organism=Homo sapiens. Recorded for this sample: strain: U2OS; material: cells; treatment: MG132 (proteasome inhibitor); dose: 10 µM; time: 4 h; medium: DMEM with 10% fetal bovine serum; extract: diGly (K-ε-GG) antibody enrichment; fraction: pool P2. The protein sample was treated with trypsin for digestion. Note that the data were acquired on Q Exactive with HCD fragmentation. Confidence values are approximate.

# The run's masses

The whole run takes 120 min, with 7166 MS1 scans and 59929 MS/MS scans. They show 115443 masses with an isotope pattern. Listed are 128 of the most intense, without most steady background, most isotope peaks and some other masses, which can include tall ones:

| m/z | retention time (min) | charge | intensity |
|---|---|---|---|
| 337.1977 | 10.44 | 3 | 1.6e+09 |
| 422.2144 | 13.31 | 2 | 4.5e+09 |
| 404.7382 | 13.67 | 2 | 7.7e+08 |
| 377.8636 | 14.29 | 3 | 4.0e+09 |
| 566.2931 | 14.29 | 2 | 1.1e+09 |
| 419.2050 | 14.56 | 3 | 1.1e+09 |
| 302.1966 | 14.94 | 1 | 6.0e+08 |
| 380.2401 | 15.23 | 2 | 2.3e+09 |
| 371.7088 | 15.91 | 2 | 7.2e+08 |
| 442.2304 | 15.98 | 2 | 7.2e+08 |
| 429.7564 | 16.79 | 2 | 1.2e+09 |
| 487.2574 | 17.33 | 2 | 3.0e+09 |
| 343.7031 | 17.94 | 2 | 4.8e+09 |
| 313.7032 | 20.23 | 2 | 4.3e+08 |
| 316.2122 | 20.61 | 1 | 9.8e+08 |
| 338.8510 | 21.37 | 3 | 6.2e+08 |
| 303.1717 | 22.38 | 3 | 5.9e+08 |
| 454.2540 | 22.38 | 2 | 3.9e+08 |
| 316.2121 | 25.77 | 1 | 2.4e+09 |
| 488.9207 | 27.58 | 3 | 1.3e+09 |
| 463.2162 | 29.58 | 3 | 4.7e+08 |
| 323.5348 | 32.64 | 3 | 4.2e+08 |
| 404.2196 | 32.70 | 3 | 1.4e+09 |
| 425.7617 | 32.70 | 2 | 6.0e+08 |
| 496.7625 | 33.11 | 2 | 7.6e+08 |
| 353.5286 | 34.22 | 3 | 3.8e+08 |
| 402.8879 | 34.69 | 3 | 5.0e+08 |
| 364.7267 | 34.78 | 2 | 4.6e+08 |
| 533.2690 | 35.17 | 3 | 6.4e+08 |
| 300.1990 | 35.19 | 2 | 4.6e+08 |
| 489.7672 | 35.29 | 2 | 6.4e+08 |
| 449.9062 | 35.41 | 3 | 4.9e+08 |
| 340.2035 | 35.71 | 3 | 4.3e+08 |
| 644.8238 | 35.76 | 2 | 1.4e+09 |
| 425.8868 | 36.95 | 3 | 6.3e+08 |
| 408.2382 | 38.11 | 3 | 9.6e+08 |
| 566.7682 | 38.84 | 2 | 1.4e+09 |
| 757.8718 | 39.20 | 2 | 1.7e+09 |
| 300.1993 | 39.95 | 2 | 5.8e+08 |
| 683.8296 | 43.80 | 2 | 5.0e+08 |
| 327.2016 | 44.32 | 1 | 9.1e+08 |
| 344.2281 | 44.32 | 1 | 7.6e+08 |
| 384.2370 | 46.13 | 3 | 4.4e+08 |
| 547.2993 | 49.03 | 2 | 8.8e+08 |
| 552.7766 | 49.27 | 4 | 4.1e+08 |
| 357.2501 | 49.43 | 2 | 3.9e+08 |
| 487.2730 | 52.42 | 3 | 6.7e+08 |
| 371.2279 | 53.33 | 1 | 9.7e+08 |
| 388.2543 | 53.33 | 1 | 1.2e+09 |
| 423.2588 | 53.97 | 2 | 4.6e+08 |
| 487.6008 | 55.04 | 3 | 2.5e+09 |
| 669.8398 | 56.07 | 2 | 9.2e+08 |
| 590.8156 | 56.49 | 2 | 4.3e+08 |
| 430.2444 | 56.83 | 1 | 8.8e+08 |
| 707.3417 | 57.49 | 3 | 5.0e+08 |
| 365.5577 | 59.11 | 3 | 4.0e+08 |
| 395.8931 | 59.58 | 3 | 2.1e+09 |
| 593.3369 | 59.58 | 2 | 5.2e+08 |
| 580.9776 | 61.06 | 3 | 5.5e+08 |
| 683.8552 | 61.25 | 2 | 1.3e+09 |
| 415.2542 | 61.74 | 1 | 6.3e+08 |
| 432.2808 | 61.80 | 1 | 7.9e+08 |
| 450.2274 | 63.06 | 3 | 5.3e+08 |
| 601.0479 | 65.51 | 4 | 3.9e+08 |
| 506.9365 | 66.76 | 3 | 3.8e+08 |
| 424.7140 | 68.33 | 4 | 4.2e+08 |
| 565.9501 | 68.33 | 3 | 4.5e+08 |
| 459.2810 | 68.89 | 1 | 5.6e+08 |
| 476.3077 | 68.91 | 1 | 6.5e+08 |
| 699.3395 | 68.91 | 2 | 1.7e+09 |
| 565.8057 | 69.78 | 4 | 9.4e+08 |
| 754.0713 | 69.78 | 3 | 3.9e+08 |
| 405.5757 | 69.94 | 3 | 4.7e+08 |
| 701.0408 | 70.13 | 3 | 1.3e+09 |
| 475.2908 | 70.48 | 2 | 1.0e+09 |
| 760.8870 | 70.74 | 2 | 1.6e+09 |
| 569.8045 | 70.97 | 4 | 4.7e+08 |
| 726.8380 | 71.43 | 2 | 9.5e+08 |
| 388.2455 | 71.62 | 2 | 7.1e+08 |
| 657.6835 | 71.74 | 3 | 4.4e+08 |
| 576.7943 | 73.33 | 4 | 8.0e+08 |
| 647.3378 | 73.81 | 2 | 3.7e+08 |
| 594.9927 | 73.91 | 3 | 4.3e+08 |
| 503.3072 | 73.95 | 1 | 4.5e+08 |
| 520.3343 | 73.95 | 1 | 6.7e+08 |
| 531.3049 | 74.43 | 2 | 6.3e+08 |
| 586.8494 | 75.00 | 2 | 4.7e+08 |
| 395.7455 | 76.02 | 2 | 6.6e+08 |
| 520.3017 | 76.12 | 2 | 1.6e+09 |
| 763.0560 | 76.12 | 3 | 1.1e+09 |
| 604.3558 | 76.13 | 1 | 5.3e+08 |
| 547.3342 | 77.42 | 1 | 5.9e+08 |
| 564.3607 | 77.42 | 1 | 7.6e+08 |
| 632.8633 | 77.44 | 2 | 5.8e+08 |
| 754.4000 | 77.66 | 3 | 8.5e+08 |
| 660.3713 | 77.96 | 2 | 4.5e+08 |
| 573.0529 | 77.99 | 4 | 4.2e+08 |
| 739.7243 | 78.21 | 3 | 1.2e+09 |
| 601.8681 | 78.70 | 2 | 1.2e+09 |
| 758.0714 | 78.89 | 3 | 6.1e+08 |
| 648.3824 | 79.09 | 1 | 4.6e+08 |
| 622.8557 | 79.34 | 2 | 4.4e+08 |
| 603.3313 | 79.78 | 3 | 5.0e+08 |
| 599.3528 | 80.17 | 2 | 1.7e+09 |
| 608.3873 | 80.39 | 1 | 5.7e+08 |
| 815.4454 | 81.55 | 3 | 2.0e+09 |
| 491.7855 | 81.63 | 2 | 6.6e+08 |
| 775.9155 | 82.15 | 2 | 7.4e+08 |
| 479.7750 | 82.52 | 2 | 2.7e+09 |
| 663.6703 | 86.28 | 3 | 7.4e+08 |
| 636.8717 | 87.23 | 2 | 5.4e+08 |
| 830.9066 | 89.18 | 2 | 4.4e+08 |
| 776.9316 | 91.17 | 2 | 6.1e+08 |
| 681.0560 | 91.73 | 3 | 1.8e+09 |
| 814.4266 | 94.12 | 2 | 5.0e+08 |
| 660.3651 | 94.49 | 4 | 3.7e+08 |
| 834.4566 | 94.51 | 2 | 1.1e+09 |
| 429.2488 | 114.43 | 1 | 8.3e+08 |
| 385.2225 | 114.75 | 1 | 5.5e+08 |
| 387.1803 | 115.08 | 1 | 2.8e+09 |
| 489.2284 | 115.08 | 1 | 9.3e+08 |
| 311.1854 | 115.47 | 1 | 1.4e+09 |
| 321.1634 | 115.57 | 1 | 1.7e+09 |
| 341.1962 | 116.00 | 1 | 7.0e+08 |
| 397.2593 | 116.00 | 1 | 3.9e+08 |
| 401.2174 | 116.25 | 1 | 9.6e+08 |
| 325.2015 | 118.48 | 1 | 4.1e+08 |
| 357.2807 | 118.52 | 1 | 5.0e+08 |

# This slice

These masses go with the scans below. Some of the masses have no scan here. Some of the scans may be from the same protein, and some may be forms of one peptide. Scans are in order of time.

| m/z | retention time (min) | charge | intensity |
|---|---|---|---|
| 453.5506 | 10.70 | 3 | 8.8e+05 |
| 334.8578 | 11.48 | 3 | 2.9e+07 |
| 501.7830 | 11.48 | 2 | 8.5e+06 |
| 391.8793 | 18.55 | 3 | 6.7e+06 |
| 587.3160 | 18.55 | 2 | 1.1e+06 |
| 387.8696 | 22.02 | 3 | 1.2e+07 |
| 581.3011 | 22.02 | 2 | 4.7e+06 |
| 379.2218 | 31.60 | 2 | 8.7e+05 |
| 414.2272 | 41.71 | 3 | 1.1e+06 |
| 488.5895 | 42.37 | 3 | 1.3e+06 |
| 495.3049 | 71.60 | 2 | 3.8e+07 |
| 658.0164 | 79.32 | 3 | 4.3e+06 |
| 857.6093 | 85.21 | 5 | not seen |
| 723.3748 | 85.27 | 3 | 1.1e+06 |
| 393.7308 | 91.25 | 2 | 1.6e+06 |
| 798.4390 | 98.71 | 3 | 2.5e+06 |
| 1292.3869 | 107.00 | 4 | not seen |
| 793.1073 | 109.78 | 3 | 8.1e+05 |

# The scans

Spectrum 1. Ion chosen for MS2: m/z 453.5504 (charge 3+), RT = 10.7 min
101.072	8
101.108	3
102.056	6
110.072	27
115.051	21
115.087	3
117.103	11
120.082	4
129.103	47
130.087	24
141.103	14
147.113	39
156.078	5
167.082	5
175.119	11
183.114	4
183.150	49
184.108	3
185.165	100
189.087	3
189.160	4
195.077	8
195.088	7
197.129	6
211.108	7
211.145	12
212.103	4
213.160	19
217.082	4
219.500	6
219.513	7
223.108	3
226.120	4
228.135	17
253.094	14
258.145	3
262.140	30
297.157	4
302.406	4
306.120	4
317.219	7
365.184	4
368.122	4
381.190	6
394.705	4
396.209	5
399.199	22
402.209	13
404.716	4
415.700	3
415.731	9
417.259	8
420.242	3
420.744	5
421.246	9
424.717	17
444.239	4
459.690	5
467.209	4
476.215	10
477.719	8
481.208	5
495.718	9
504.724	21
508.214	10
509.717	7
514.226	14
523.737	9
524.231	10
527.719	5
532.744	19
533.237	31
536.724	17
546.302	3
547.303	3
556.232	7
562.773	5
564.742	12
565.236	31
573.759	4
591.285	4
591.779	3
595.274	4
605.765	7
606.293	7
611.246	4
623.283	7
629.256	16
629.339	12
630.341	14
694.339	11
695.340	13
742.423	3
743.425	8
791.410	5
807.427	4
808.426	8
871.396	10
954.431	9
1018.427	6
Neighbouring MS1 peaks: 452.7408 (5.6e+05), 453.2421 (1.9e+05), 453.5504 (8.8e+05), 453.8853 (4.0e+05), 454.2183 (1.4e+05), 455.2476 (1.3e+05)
Best candidate: IVQM(ox)K(gg)DDHDK 99%
Matched peaks: immonium Q at 101.07; immonium K at 101.11; immonium H at 110.07; y1-18 at 129.10; y1-17 at 130.09; y1 at 147.11; a2 at 185.17; b2 at 213.16; y2 at 262.14; internal-DDH at 368.12; y3-18 at 381.19; y3 at 399.20; y7-64^2+ at 477.72; y7^2+ at 509.72; y4 at 514.23; y8-18^2+ at 564.74; y8-17^2+ at 565.24; y9-64^2+ at 591.29; y5-18 at 611.25; y9^2+ at 623.28; y5 at 629.26; y6 at 871.40; y7-64 at 954.43; y7 at 1018.43

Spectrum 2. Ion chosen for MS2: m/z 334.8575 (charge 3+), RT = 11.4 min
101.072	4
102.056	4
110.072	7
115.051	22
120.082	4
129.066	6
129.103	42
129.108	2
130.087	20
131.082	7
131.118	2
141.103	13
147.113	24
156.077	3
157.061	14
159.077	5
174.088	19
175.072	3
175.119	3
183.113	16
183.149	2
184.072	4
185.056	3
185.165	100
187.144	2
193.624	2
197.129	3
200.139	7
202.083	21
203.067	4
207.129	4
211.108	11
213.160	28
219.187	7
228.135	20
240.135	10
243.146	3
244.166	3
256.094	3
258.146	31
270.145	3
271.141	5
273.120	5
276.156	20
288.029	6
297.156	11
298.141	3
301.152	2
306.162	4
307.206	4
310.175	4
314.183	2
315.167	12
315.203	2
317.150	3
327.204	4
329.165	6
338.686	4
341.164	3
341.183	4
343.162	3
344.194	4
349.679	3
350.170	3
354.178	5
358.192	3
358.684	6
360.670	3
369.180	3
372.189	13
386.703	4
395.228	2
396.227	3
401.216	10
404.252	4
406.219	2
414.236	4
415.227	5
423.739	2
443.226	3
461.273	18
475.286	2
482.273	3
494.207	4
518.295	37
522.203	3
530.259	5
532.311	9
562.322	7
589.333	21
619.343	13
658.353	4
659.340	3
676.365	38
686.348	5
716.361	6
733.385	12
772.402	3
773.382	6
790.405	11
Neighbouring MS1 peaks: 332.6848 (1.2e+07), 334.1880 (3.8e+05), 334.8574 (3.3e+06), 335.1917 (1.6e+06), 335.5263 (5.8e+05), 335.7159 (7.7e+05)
Best candidate: VLNSAK(gg)EK 99%
Matched peaks: immonium E at 102.06; y1-18 at 129.10; y1-17 at 130.09; internal-SA-28 at 131.08; y1 at 147.11; internal-SA at 159.08; internal-NS-28 at 174.09; internal-NS-18 at 184.07; a2 at 185.17; internal-LN-28 at 200.14; internal-NS at 202.08; b2 at 213.16; internal-LN at 228.14; y2-18 at 258.15; internal-NSA at 273.12; y2 at 276.16; internal-LNS-18 at 297.16; b3-17 at 310.18; internal-AK(gg) at 314.18; internal-LNS at 315.17; b3 at 327.20; y5^2+ at 338.69; internal-K(gg)E-28 at 344.19; internal-K(gg)E-18 at 354.18; internal-K(gg)E at 372.19; y6-18^2+ at 386.70; b4-18 at 396.23; internal-SAK(gg) at 401.22; b4 at 414.24; internal-AK(gg)E at 443.23; y3 at 518.30; internal-SAK(gg)E at 530.26; y4 at 589.33; y5-18 at 658.35; y5-17 at 659.34; y5 at 676.37; y6-18 at 772.40; y6-17 at 773.38; y6 at 790.41

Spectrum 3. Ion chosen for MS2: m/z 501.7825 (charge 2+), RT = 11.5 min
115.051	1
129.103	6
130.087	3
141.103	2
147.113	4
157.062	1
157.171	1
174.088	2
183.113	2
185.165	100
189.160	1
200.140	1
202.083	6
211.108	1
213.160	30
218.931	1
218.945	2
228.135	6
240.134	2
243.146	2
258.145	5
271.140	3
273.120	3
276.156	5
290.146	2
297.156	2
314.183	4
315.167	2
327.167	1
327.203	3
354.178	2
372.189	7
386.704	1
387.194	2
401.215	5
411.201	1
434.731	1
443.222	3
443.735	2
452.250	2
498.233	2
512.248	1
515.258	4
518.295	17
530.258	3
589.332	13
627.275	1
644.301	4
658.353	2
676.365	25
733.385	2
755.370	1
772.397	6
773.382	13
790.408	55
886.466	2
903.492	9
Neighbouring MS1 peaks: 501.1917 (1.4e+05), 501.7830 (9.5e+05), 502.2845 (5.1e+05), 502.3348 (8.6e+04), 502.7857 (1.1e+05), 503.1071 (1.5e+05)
The same neutral mass as scan 2, in a different charge state and at about the same time. The peaks in common include that scan's b2, b3, y1, y2, y3, y4, y5 and y6.
Best candidate: VLNSAK(gg)EK 99%
Matched peaks: y1-18 at 129.10; y1-17 at 130.09; y1 at 147.11; internal-NS-28 at 174.09; a2 at 185.17; internal-LN-28 at 200.14; internal-NS at 202.08; b2 at 213.16; internal-LN at 228.14; y2-18 at 258.15; internal-NSA at 273.12; y2 at 276.16; internal-LNS-18 at 297.16; internal-AK(gg) at 314.18; internal-LNS at 315.17; b3 at 327.20; internal-K(gg)E-18 at 354.18; internal-K(gg)E at 372.19; y6-18^2+ at 386.70; y6-17^2+ at 387.19; internal-SAK(gg) at 401.22; y7-17^2+ at 443.74; y7^2+ at 452.25; internal-NSAK(gg) at 515.26; y3 at 518.30; internal-SAK(gg)E at 530.26; y4 at 589.33; y5-18 at 658.35; y5 at 676.37; y6-18 at 772.40; y6-17 at 773.38; y6 at 790.41; y7-17 at 886.47; y7 at 903.49

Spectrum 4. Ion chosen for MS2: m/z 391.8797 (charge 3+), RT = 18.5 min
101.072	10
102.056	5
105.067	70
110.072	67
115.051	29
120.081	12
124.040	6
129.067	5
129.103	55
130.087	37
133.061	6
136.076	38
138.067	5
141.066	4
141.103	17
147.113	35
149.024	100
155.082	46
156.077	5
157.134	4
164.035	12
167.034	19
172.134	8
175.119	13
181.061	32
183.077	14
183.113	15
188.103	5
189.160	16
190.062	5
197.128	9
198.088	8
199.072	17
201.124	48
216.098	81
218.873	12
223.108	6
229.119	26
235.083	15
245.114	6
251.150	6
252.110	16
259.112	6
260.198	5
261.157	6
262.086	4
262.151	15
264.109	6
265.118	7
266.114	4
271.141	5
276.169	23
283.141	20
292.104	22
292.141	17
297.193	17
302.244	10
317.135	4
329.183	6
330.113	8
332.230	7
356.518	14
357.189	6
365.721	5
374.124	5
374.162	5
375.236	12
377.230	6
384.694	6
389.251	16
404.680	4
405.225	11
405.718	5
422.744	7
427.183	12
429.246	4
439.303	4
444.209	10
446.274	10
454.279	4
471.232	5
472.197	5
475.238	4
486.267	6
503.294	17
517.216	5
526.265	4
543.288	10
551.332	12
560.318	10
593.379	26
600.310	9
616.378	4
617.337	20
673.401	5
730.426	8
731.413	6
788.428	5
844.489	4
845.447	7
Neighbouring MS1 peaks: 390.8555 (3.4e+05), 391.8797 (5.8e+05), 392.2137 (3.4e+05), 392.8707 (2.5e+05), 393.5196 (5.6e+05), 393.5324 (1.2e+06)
Best candidate: SQLDINNK(gg)K 99%
Matched peaks: immonium Q at 101.07; y1-18 at 129.10; y1-17 at 130.09; y1 at 147.11; a2 at 188.10; b2-18 at 198.09; b2-17 at 199.07; b2 at 216.10; b3 at 329.18; y2 at 389.25; b4-17 at 427.18; b4 at 444.21; internal-NNK(gg) at 471.23; y3-17 at 486.27; y3 at 503.29; y4-17 at 600.31; y4 at 617.34; y5 at 730.43; y6 at 845.45

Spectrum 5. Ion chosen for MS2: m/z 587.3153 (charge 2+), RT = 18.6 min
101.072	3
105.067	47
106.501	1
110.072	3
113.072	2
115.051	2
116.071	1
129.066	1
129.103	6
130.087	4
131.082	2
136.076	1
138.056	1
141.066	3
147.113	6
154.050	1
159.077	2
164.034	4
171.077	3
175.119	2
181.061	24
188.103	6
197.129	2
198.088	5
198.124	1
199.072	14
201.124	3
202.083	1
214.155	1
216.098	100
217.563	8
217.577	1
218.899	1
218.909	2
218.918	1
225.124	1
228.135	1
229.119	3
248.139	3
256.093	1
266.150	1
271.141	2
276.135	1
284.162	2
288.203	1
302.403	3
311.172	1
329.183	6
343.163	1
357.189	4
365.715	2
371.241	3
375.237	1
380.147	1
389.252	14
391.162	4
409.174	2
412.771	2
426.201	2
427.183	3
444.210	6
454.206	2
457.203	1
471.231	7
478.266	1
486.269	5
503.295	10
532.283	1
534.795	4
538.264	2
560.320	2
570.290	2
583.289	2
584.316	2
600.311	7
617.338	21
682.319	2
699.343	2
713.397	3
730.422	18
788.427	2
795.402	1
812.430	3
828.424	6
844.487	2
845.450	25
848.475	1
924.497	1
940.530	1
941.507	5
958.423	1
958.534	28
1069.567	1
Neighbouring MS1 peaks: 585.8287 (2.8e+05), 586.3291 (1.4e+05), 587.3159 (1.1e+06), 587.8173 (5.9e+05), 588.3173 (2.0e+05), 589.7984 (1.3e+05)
The same neutral mass as scan 4, at another charge and at about the same time. The peaks in common include that scan's b3, b4, y1, y2, y3, y4, y5 and y6.
Best candidate: SQLDINNK(gg)K 99%
Matched peaks: immonium Q at 101.07; y1-18 at 129.10; y1-17 at 130.09; y1 at 147.11; a2 at 188.10; b2-18 at 198.09; b2-17 at 199.07; internal-LD-28 at 201.12; b2 at 216.10; internal-IN at 228.14; internal-LD at 229.12; b3-18 at 311.17; b3 at 329.18; internal-DIN at 343.16; internal-NK(gg) at 357.19; y5^2+ at 365.72; y2-18 at 371.24; y2 at 389.25; b4-18 at 426.20; b4-17 at 427.18; b4 at 444.21; internal-DINN at 457.20; internal-NNK(gg) at 471.23; y3-17 at 486.27; y3 at 503.30; y8-18^2+ at 534.80; internal-INNK(gg) at 584.32; y4-17 at 600.31; y4 at 617.34; y5-17 at 713.40; y5 at 730.42; y6-17 at 828.42; y6 at 845.45; y7-18 at 940.53; y7-17 at 941.51; y7 at 958.53; y8-17 at 1069.57

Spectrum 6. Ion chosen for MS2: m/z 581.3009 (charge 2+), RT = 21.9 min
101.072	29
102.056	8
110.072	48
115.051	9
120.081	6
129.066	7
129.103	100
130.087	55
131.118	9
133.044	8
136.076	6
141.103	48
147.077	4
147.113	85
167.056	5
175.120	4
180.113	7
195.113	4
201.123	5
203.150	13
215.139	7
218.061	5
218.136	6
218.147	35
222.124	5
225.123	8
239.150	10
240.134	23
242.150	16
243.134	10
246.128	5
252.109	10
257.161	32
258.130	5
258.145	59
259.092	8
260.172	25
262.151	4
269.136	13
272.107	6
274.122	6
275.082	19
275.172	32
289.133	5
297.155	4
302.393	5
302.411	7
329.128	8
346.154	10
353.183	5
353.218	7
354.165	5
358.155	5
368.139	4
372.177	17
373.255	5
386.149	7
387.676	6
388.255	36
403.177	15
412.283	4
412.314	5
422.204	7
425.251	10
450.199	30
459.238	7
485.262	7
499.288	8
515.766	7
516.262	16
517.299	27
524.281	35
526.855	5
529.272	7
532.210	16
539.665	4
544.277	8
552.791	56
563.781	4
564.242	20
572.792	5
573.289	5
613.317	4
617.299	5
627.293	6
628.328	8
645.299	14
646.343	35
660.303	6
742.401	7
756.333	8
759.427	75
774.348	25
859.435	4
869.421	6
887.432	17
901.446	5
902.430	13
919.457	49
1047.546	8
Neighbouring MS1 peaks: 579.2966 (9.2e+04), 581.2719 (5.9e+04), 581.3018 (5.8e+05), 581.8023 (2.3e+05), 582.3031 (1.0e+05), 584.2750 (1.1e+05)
Best candidate: K(gg)C(cam)LEELQK 99%
Matched peaks: immonium Q at 101.07; immonium E at 102.06; y1-18 at 129.10; y1-17 at 130.09; immonium C(cam) at 133.04; y1 at 147.11; y2-18 at 257.16; y2-17 at 258.15; y2 at 275.17; internal-LEE-18 at 354.17; internal-LEE at 372.18; b2-17 at 386.15; b5^2+ at 387.68; y3 at 388.26; b2 at 403.18; internal-LEEL at 485.26; y4-18 at 499.29; b3 at 516.26; y4 at 517.30; internal-C(cam)LEE at 532.21; p-17^2+ at 572.79; p-17^2+ M+1 at 573.29; b4-18 at 627.29; y5-18 at 628.33; b4 at 645.30; y5 at 646.34; y6-17 at 742.40; b5-18 at 756.33; y6 at 759.43; b5 at 774.35; a6 at 859.44; b6-18 at 869.42; b6 at 887.43; y7-18 at 901.45; y7-17 at 902.43; y7 at 919.46

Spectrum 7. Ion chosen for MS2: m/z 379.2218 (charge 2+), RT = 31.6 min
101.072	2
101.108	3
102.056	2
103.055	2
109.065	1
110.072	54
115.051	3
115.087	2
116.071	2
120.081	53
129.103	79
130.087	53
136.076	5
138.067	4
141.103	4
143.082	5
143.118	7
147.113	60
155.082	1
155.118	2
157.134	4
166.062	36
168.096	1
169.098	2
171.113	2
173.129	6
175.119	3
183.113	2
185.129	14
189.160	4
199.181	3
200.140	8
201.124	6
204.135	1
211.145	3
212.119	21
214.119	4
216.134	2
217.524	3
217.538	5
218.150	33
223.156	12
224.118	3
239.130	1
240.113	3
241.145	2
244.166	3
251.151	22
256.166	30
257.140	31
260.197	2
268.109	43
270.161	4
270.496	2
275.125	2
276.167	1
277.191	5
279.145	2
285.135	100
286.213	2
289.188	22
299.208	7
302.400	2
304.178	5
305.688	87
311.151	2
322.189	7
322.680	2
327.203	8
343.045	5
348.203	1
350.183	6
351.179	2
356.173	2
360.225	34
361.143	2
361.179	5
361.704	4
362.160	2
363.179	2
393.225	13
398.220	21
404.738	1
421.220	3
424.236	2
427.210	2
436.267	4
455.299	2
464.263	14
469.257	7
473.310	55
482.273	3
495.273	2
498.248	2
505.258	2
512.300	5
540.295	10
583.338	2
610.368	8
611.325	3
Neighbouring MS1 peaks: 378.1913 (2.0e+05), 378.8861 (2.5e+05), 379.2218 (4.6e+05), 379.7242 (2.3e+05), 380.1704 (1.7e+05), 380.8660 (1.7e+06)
Best candidate: FHLAAAK 99%
Matched peaks: immonium K at 101.11; immonium H at 110.07; internal-AA-28 at 115.09; immonium F at 120.08; y1-18 at 129.10; y1-17 at 130.09; internal-AA at 143.08; y1 at 147.11; internal-LA-28 at 157.13; internal-LA at 185.13; y2-18 at 200.14; y2-17 at 201.12; internal-AAA at 214.12; y2 at 218.15; internal-HL-28 at 223.16; internal-HL at 251.15; internal-LAA at 256.17; a2 at 257.14; b2 at 285.14; y3 at 289.19; y6^2+ at 305.69; internal-HLA at 322.19; internal-LAAA at 327.20; y4 at 360.23; internal-HLAA at 393.23; b3 at 398.22; b4 at 469.26; y5 at 473.31; a5 at 512.30; b5 at 540.30; y6 at 610.37

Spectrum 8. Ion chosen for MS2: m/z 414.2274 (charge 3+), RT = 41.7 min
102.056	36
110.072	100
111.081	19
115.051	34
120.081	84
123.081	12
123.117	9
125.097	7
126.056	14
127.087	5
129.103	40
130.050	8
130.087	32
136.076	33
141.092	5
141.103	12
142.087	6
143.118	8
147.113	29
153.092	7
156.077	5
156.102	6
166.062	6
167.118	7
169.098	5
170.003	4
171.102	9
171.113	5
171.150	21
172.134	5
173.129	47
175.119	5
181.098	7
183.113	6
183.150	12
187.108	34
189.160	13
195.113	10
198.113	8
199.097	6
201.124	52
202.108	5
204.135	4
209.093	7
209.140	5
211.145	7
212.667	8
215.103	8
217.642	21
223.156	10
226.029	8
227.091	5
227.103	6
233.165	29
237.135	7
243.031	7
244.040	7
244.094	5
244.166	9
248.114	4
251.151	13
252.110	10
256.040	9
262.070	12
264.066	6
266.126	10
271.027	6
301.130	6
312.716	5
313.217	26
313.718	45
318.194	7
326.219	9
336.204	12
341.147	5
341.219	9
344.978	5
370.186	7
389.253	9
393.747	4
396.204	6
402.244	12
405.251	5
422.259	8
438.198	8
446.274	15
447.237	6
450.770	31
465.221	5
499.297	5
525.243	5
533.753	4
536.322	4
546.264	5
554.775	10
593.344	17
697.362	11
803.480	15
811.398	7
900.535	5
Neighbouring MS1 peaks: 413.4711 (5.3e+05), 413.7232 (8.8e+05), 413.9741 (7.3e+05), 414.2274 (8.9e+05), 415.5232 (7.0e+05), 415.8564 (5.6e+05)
Best candidate: GGEPPPLFGK(gg)K 99%
Matched peaks: immonium E at 102.06; b2 at 115.05; immonium F at 120.08; y1-18 at 129.10; y1-17 at 130.09; y1 at 147.11; b3 at 244.09; b4 at 341.15; y2 at 389.25; y6^2+ at 402.24; internal-PPPL at 405.25; b5 at 438.20; y3 at 446.27; internal-FGK(gg) at 447.24; y7^2+ at 450.77; y8^2+ at 499.30; y4 at 593.34; y6 at 803.48; y7 at 900.54

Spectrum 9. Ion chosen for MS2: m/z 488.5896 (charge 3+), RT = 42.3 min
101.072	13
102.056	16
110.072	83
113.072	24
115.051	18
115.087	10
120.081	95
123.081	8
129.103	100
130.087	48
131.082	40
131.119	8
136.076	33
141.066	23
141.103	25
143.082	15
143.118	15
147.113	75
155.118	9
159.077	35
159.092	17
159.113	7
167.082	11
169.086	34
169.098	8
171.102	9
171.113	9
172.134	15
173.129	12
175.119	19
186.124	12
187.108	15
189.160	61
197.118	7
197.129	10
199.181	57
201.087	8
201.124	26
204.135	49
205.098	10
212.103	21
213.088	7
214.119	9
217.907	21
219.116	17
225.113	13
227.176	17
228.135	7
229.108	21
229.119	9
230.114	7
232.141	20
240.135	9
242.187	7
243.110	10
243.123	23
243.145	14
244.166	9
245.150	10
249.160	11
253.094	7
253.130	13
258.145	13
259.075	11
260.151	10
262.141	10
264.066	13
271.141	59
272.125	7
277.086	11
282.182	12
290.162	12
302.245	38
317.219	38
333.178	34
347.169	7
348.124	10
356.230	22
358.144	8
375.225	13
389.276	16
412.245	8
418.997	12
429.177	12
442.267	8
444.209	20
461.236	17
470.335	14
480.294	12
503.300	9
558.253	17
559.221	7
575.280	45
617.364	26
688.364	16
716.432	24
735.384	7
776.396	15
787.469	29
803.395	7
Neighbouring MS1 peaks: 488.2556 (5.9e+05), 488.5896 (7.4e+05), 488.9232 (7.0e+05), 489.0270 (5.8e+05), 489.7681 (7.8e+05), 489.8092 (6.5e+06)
Best candidate: LK(gg)FGTDLNQGEK 99%
Matched peaks: immonium Q at 101.07; immonium E at 102.06; immonium F at 120.08; y1-18 at 129.10; y1-17 at 130.09; y1 at 147.11; b3-18^2+ at 243.15; y2-18 at 258.15; y3 at 333.18; b2 at 356.23; internal-NQGE at 429.18; y4-17 at 444.21; y4 at 461.24; b3 at 503.30; y5-17 at 558.25; y5 at 575.28; y6 at 688.36; b6 at 776.40; y7 at 803.40

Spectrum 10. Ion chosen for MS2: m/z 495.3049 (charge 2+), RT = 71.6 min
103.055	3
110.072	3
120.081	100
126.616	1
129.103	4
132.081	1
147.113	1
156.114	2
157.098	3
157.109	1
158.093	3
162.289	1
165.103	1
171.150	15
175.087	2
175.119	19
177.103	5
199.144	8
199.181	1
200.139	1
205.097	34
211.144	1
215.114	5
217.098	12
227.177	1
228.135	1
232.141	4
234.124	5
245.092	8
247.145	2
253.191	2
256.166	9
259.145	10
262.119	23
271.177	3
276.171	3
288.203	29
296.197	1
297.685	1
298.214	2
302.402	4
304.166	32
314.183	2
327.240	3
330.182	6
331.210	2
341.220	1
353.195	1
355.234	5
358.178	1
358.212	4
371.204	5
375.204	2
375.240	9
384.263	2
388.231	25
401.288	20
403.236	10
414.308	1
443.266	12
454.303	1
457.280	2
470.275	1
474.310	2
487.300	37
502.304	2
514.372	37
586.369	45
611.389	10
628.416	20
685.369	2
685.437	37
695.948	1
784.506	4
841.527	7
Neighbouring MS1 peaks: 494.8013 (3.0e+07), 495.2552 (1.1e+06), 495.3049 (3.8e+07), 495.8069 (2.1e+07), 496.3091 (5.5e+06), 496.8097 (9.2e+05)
Best candidate: no confident match

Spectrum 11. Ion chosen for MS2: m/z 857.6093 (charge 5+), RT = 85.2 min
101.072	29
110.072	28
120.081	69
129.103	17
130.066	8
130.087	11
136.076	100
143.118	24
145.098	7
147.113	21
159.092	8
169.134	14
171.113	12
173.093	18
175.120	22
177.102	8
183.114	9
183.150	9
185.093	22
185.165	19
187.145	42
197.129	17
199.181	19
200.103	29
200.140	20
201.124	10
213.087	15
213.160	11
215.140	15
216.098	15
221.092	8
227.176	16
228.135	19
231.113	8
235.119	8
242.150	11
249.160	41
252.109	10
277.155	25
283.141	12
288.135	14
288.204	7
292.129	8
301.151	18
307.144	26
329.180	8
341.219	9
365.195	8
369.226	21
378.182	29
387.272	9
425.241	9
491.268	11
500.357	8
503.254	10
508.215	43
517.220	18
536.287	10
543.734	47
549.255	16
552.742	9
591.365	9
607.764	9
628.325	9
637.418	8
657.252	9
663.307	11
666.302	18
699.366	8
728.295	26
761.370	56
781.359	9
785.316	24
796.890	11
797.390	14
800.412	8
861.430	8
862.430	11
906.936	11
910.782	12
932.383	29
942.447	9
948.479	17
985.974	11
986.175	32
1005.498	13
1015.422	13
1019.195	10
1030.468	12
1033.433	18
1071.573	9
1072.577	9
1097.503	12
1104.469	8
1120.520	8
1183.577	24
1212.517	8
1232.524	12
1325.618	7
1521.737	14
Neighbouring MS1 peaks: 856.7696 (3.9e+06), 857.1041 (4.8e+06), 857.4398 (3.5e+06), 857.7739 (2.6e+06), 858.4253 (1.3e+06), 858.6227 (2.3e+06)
Best candidate: no reliable match

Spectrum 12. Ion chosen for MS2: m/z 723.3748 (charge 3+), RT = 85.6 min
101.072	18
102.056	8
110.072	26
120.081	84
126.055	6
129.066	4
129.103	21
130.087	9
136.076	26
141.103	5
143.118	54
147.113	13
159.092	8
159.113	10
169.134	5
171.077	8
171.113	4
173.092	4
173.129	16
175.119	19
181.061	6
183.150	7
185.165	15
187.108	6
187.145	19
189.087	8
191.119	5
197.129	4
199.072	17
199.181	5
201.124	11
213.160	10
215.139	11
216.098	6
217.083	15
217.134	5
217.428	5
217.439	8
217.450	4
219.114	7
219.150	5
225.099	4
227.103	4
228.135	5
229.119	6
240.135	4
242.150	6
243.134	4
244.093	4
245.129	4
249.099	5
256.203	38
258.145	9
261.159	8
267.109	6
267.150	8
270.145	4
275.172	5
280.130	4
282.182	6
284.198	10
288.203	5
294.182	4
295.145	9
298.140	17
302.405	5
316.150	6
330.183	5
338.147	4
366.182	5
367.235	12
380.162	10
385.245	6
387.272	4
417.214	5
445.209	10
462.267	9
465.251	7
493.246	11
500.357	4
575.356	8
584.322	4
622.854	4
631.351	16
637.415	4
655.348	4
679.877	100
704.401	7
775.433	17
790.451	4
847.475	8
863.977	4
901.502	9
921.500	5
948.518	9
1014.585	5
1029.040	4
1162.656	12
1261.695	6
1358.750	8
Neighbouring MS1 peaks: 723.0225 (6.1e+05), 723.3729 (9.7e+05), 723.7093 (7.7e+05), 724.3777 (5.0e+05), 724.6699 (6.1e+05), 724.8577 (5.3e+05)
Best candidate: ESVFFAEPPFK(gg)AEISSIR 99%
Matched peaks: a1 at 102.06; immonium F at 120.08; y1 at 175.12; a2 at 189.09; b2-18 at 199.07; b2 at 217.08; y2 at 288.20; b3-18 at 298.14; b3 at 316.15; internal-FFA at 366.18; b4-18 at 445.21; y4 at 462.27; internal-VFFA at 465.25; y5 at 575.36; internal-PPFK(gg) at 584.32; y10^2+ at 631.35; y11^2+ at 679.88; y6 at 704.40; y7 at 775.43; y10 at 1261.70; y11 at 1358.75

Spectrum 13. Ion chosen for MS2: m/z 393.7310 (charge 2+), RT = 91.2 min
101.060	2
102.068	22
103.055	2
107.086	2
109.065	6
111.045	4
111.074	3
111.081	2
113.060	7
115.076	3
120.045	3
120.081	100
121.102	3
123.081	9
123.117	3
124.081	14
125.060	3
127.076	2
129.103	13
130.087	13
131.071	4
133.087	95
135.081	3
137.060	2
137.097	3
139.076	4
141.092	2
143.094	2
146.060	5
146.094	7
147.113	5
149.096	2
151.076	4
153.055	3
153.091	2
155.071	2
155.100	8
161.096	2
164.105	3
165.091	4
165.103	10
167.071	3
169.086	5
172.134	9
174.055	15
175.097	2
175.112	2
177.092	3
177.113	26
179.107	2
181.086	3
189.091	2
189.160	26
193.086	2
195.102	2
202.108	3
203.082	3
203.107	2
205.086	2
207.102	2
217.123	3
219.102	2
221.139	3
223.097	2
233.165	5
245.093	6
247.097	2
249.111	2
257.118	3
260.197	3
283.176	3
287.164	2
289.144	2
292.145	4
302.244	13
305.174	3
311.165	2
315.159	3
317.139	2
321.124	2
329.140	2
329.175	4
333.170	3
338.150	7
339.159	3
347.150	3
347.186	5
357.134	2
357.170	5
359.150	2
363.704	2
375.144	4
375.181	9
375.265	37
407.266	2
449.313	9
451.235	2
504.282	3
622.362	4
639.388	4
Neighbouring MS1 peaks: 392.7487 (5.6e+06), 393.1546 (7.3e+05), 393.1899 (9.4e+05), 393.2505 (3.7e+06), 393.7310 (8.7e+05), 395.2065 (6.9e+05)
Best candidate: none found

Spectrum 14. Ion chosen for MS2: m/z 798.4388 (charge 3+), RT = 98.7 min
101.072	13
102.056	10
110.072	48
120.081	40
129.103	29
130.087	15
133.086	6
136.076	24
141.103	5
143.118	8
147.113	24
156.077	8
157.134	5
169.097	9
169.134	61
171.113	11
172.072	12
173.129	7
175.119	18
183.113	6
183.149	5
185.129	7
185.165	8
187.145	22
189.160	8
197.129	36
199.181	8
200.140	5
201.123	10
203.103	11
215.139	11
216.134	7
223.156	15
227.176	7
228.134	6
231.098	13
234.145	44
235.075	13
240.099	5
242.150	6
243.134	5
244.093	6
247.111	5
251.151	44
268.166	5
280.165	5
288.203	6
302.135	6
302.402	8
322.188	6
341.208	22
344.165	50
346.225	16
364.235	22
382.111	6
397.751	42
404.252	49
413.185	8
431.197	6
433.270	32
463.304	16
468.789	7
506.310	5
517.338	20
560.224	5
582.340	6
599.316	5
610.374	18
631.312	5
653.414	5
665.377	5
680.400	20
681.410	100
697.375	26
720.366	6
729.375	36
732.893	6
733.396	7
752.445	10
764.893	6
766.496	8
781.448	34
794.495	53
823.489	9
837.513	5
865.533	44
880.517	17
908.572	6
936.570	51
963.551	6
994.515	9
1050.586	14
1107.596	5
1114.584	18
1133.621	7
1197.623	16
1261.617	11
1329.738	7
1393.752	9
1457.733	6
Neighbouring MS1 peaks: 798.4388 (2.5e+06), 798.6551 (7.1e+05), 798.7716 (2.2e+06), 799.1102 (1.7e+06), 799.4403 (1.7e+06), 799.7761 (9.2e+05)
Best candidate: HLLVFALAAPVM(ox)SM(ox)VTYLGLSK 99%
Matched peaks: immonium H at 110.07; immonium F at 120.08; y1-18 at 129.10; y1-17 at 130.09; immonium Y at 136.08; internal-AP-28 at 141.10; internal-LG-28 at 143.12; y1 at 147.11; internal-AL-28 at 157.13; internal-AP at 169.10; internal-PV-28 at 169.13; internal-LG at 171.11; internal-VT-28 at 173.13; internal-VT-18 at 183.11; internal-AL at 185.13; internal-PV at 197.13; internal-LL-28 at 199.18; internal-VT at 201.12; y2-18 at 216.13; a2 at 223.16; internal-LL at 227.18; y2 at 234.15; internal-M(ox)S at 235.08; internal-VM(ox) at 247.11; b2 at 251.15; internal-APV at 268.17; b6^2+ at 341.21; internal-PVM(ox) at 344.17; b3-18 at 346.23; b3 at 364.24; internal-M(ox)SM(ox) at 382.11; b7^2+ at 397.75; y4 at 404.25; internal-PVM(ox)S at 431.20; b8^2+ at 433.27; b4 at 463.30; b9^2+ at 468.79; y5 at 517.34; y11-64^2+ at 599.32; b5 at 610.37; y11^2+ at 631.31; a6 at 653.41; y6 at 680.40; b6 at 681.41; y13-64^2+ at 697.38; y13-18^2+ at 720.37; y13^2+ at 729.38; y14-64^2+ at 732.89; y14-64^2+ M+1 at 733.40; y14^2+ at 764.89; a7 at 766.50; y7 at 781.45; b7 at 794.50; b8 at 865.53; y8 at 880.52; a9 at 908.57; b9 at 936.57; y9-64 at 963.55; y10-64 at 1050.59; y10 at 1114.58; y11-64 at 1197.62; y11 at 1261.62; y13-64 at 1393.75; y13 at 1457.73

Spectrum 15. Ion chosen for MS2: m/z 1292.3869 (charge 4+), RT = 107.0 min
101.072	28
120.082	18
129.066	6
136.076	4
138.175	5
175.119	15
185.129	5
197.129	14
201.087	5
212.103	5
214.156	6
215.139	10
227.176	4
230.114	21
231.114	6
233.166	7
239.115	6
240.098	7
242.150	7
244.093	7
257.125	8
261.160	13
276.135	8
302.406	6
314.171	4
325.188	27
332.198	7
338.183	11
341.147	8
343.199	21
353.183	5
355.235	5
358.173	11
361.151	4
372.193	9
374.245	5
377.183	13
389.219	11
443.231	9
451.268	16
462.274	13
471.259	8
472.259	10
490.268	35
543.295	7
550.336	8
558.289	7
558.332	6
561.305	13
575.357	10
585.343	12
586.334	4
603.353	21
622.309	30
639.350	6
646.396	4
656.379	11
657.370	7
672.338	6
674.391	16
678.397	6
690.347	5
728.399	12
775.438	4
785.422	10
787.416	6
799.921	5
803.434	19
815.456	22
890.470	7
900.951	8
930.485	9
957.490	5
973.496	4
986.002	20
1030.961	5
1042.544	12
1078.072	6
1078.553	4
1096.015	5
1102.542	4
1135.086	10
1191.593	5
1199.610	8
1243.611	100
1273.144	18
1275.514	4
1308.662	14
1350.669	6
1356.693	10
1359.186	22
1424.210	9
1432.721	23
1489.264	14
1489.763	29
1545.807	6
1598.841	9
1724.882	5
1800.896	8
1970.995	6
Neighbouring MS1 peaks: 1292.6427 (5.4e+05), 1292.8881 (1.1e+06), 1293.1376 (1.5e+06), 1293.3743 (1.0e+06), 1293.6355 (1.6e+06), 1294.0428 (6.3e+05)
Best candidate: no confident match

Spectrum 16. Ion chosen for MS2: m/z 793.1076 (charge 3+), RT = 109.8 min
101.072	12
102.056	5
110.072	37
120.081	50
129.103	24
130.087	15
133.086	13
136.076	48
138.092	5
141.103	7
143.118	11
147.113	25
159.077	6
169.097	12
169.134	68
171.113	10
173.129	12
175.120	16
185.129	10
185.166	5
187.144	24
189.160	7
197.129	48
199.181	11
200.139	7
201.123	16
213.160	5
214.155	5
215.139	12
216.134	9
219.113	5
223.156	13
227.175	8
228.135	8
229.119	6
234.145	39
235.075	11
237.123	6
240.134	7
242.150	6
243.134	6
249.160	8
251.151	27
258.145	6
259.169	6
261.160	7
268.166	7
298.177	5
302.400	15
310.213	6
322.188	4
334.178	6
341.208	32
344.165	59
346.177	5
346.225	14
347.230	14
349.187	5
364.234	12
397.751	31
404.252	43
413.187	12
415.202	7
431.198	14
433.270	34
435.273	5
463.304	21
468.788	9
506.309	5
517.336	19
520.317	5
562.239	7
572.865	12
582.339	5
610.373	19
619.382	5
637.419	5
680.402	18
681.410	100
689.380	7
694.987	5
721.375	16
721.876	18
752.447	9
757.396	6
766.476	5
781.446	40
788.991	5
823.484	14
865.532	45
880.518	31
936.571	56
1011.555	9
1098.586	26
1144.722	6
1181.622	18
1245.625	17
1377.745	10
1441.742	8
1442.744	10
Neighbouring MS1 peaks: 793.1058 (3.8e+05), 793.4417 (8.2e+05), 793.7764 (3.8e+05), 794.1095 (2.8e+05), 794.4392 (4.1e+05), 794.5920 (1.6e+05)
Compared with scan 14, this peptide measures about 15.99 Da lighter. Shared peaks include scan 14's b9^2+, y1, y2, y4, y5, y6, y7 and y8. Moved by the same mass, divided by the ion's charge: scan 14's y10 to 1098.59, y11 to 1245.63, y13 to 1441.74, y13^2+ to 721.38.
Best candidate: HLLVFALAAPVM(ox)SMVTYLGLSK 99%
Matched peaks: immonium H at 110.07; immonium F at 120.08; y1-18 at 129.10; y1-17 at 130.09; immonium Y at 136.08; internal-AP-28 at 141.10; internal-LG-28 at 143.12; y1 at 147.11; internal-AP at 169.10; internal-PV-28 at 169.13; internal-LG at 171.11; internal-VT-28 at 173.13; internal-AL at 185.13; internal-LV-28 at 185.17; internal-PV at 197.13; internal-LL-28 at 199.18; internal-VT at 201.12; internal-LV at 213.16; y2-18 at 216.13; internal-FA at 219.11; a2 at 223.16; internal-LL at 227.18; y2 at 234.15; internal-M(ox)S at 235.08; internal-AAP at 240.13; b2 at 251.15; internal-GLS at 258.15; y5^2+ at 259.17; internal-APV at 268.17; internal-YLG at 334.18; b6^2+ at 341.21; internal-PVM(ox) at 344.17; b3-18 at 346.23; y3 at 347.23; b3 at 364.23; b7^2+ at 397.75; y4 at 404.25; internal-APVM(ox) at 415.20; internal-PVM(ox)S at 431.20; b8^2+ at 433.27; b4 at 463.30; b9^2+ at 468.79; y5 at 517.34; internal-PVM(ox)SM at 562.24; b5 at 610.37; y6 at 680.40; b6 at 681.41; y13-64^2+ at 689.38; y13^2+ at 721.38; y13^2+ M+1 at 721.88; y7 at 781.45; b8 at 865.53; y8 at 880.52; b9 at 936.57; y9 at 1011.56; y10 at 1098.59; y11-64 at 1181.62; y11 at 1245.63; y13-64 at 1377.75; y13 at 1441.74; y13 M+1 at 1442.74

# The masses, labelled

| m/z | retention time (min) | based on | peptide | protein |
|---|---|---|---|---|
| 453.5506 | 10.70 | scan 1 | IVQM(ox)K(gg)DDHDK | PSMB2 |
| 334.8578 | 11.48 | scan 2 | VLNSAK(gg)EK | SOAT1 |
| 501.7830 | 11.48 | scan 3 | VLNSAK(gg)EK | SOAT1 |
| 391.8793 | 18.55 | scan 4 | SQLDINNK(gg)K | DNM1L |
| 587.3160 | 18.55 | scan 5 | SQLDINNK(gg)K | DNM1L |
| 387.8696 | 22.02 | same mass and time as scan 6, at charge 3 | K(gg)C(cam)LEELQK | PSMB2 |
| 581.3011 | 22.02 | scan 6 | K(gg)C(cam)LEELQK | PSMB2 |
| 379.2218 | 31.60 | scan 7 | FHLAAAK | RAI14 |
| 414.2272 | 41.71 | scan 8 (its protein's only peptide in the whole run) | GGEPPPLFGK(gg)K | TNRC18 (rests on one peptide) |
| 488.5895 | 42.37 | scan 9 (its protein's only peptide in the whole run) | LK(gg)FGTDLNQGEK | STRN4 (rests on one peptide) |
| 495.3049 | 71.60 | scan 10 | no label | - |
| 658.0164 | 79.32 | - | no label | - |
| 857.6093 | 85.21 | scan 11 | no label | - |
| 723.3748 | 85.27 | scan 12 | ESVFFAEPPFK(gg)AEISSIR | RAI14 |
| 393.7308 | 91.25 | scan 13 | no label | - |
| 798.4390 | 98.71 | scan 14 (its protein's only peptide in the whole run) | HLLVFALAAPVM(ox)SM(ox)VTYLGLSK | SLC39A9 (rests on one peptide) |
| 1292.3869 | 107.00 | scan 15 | no label | - |
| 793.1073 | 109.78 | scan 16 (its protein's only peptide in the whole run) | HLLVFALAAPVM(ox)SMVTYLGLSK | SLC39A9 (rests on one peptide) |

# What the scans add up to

- Scans 1 and 6: 2 peptides of Proteasome subunit beta type-2 (PSMB2, P49721). These scans cover residues 25-34 and 162-169 of its 201 residues.
- Scans 7 and 12: 2 peptides of Ankycorbin (RAI14, Q9P0K7). These scans cover residues 57-63 and 303-320 of its 980 residues.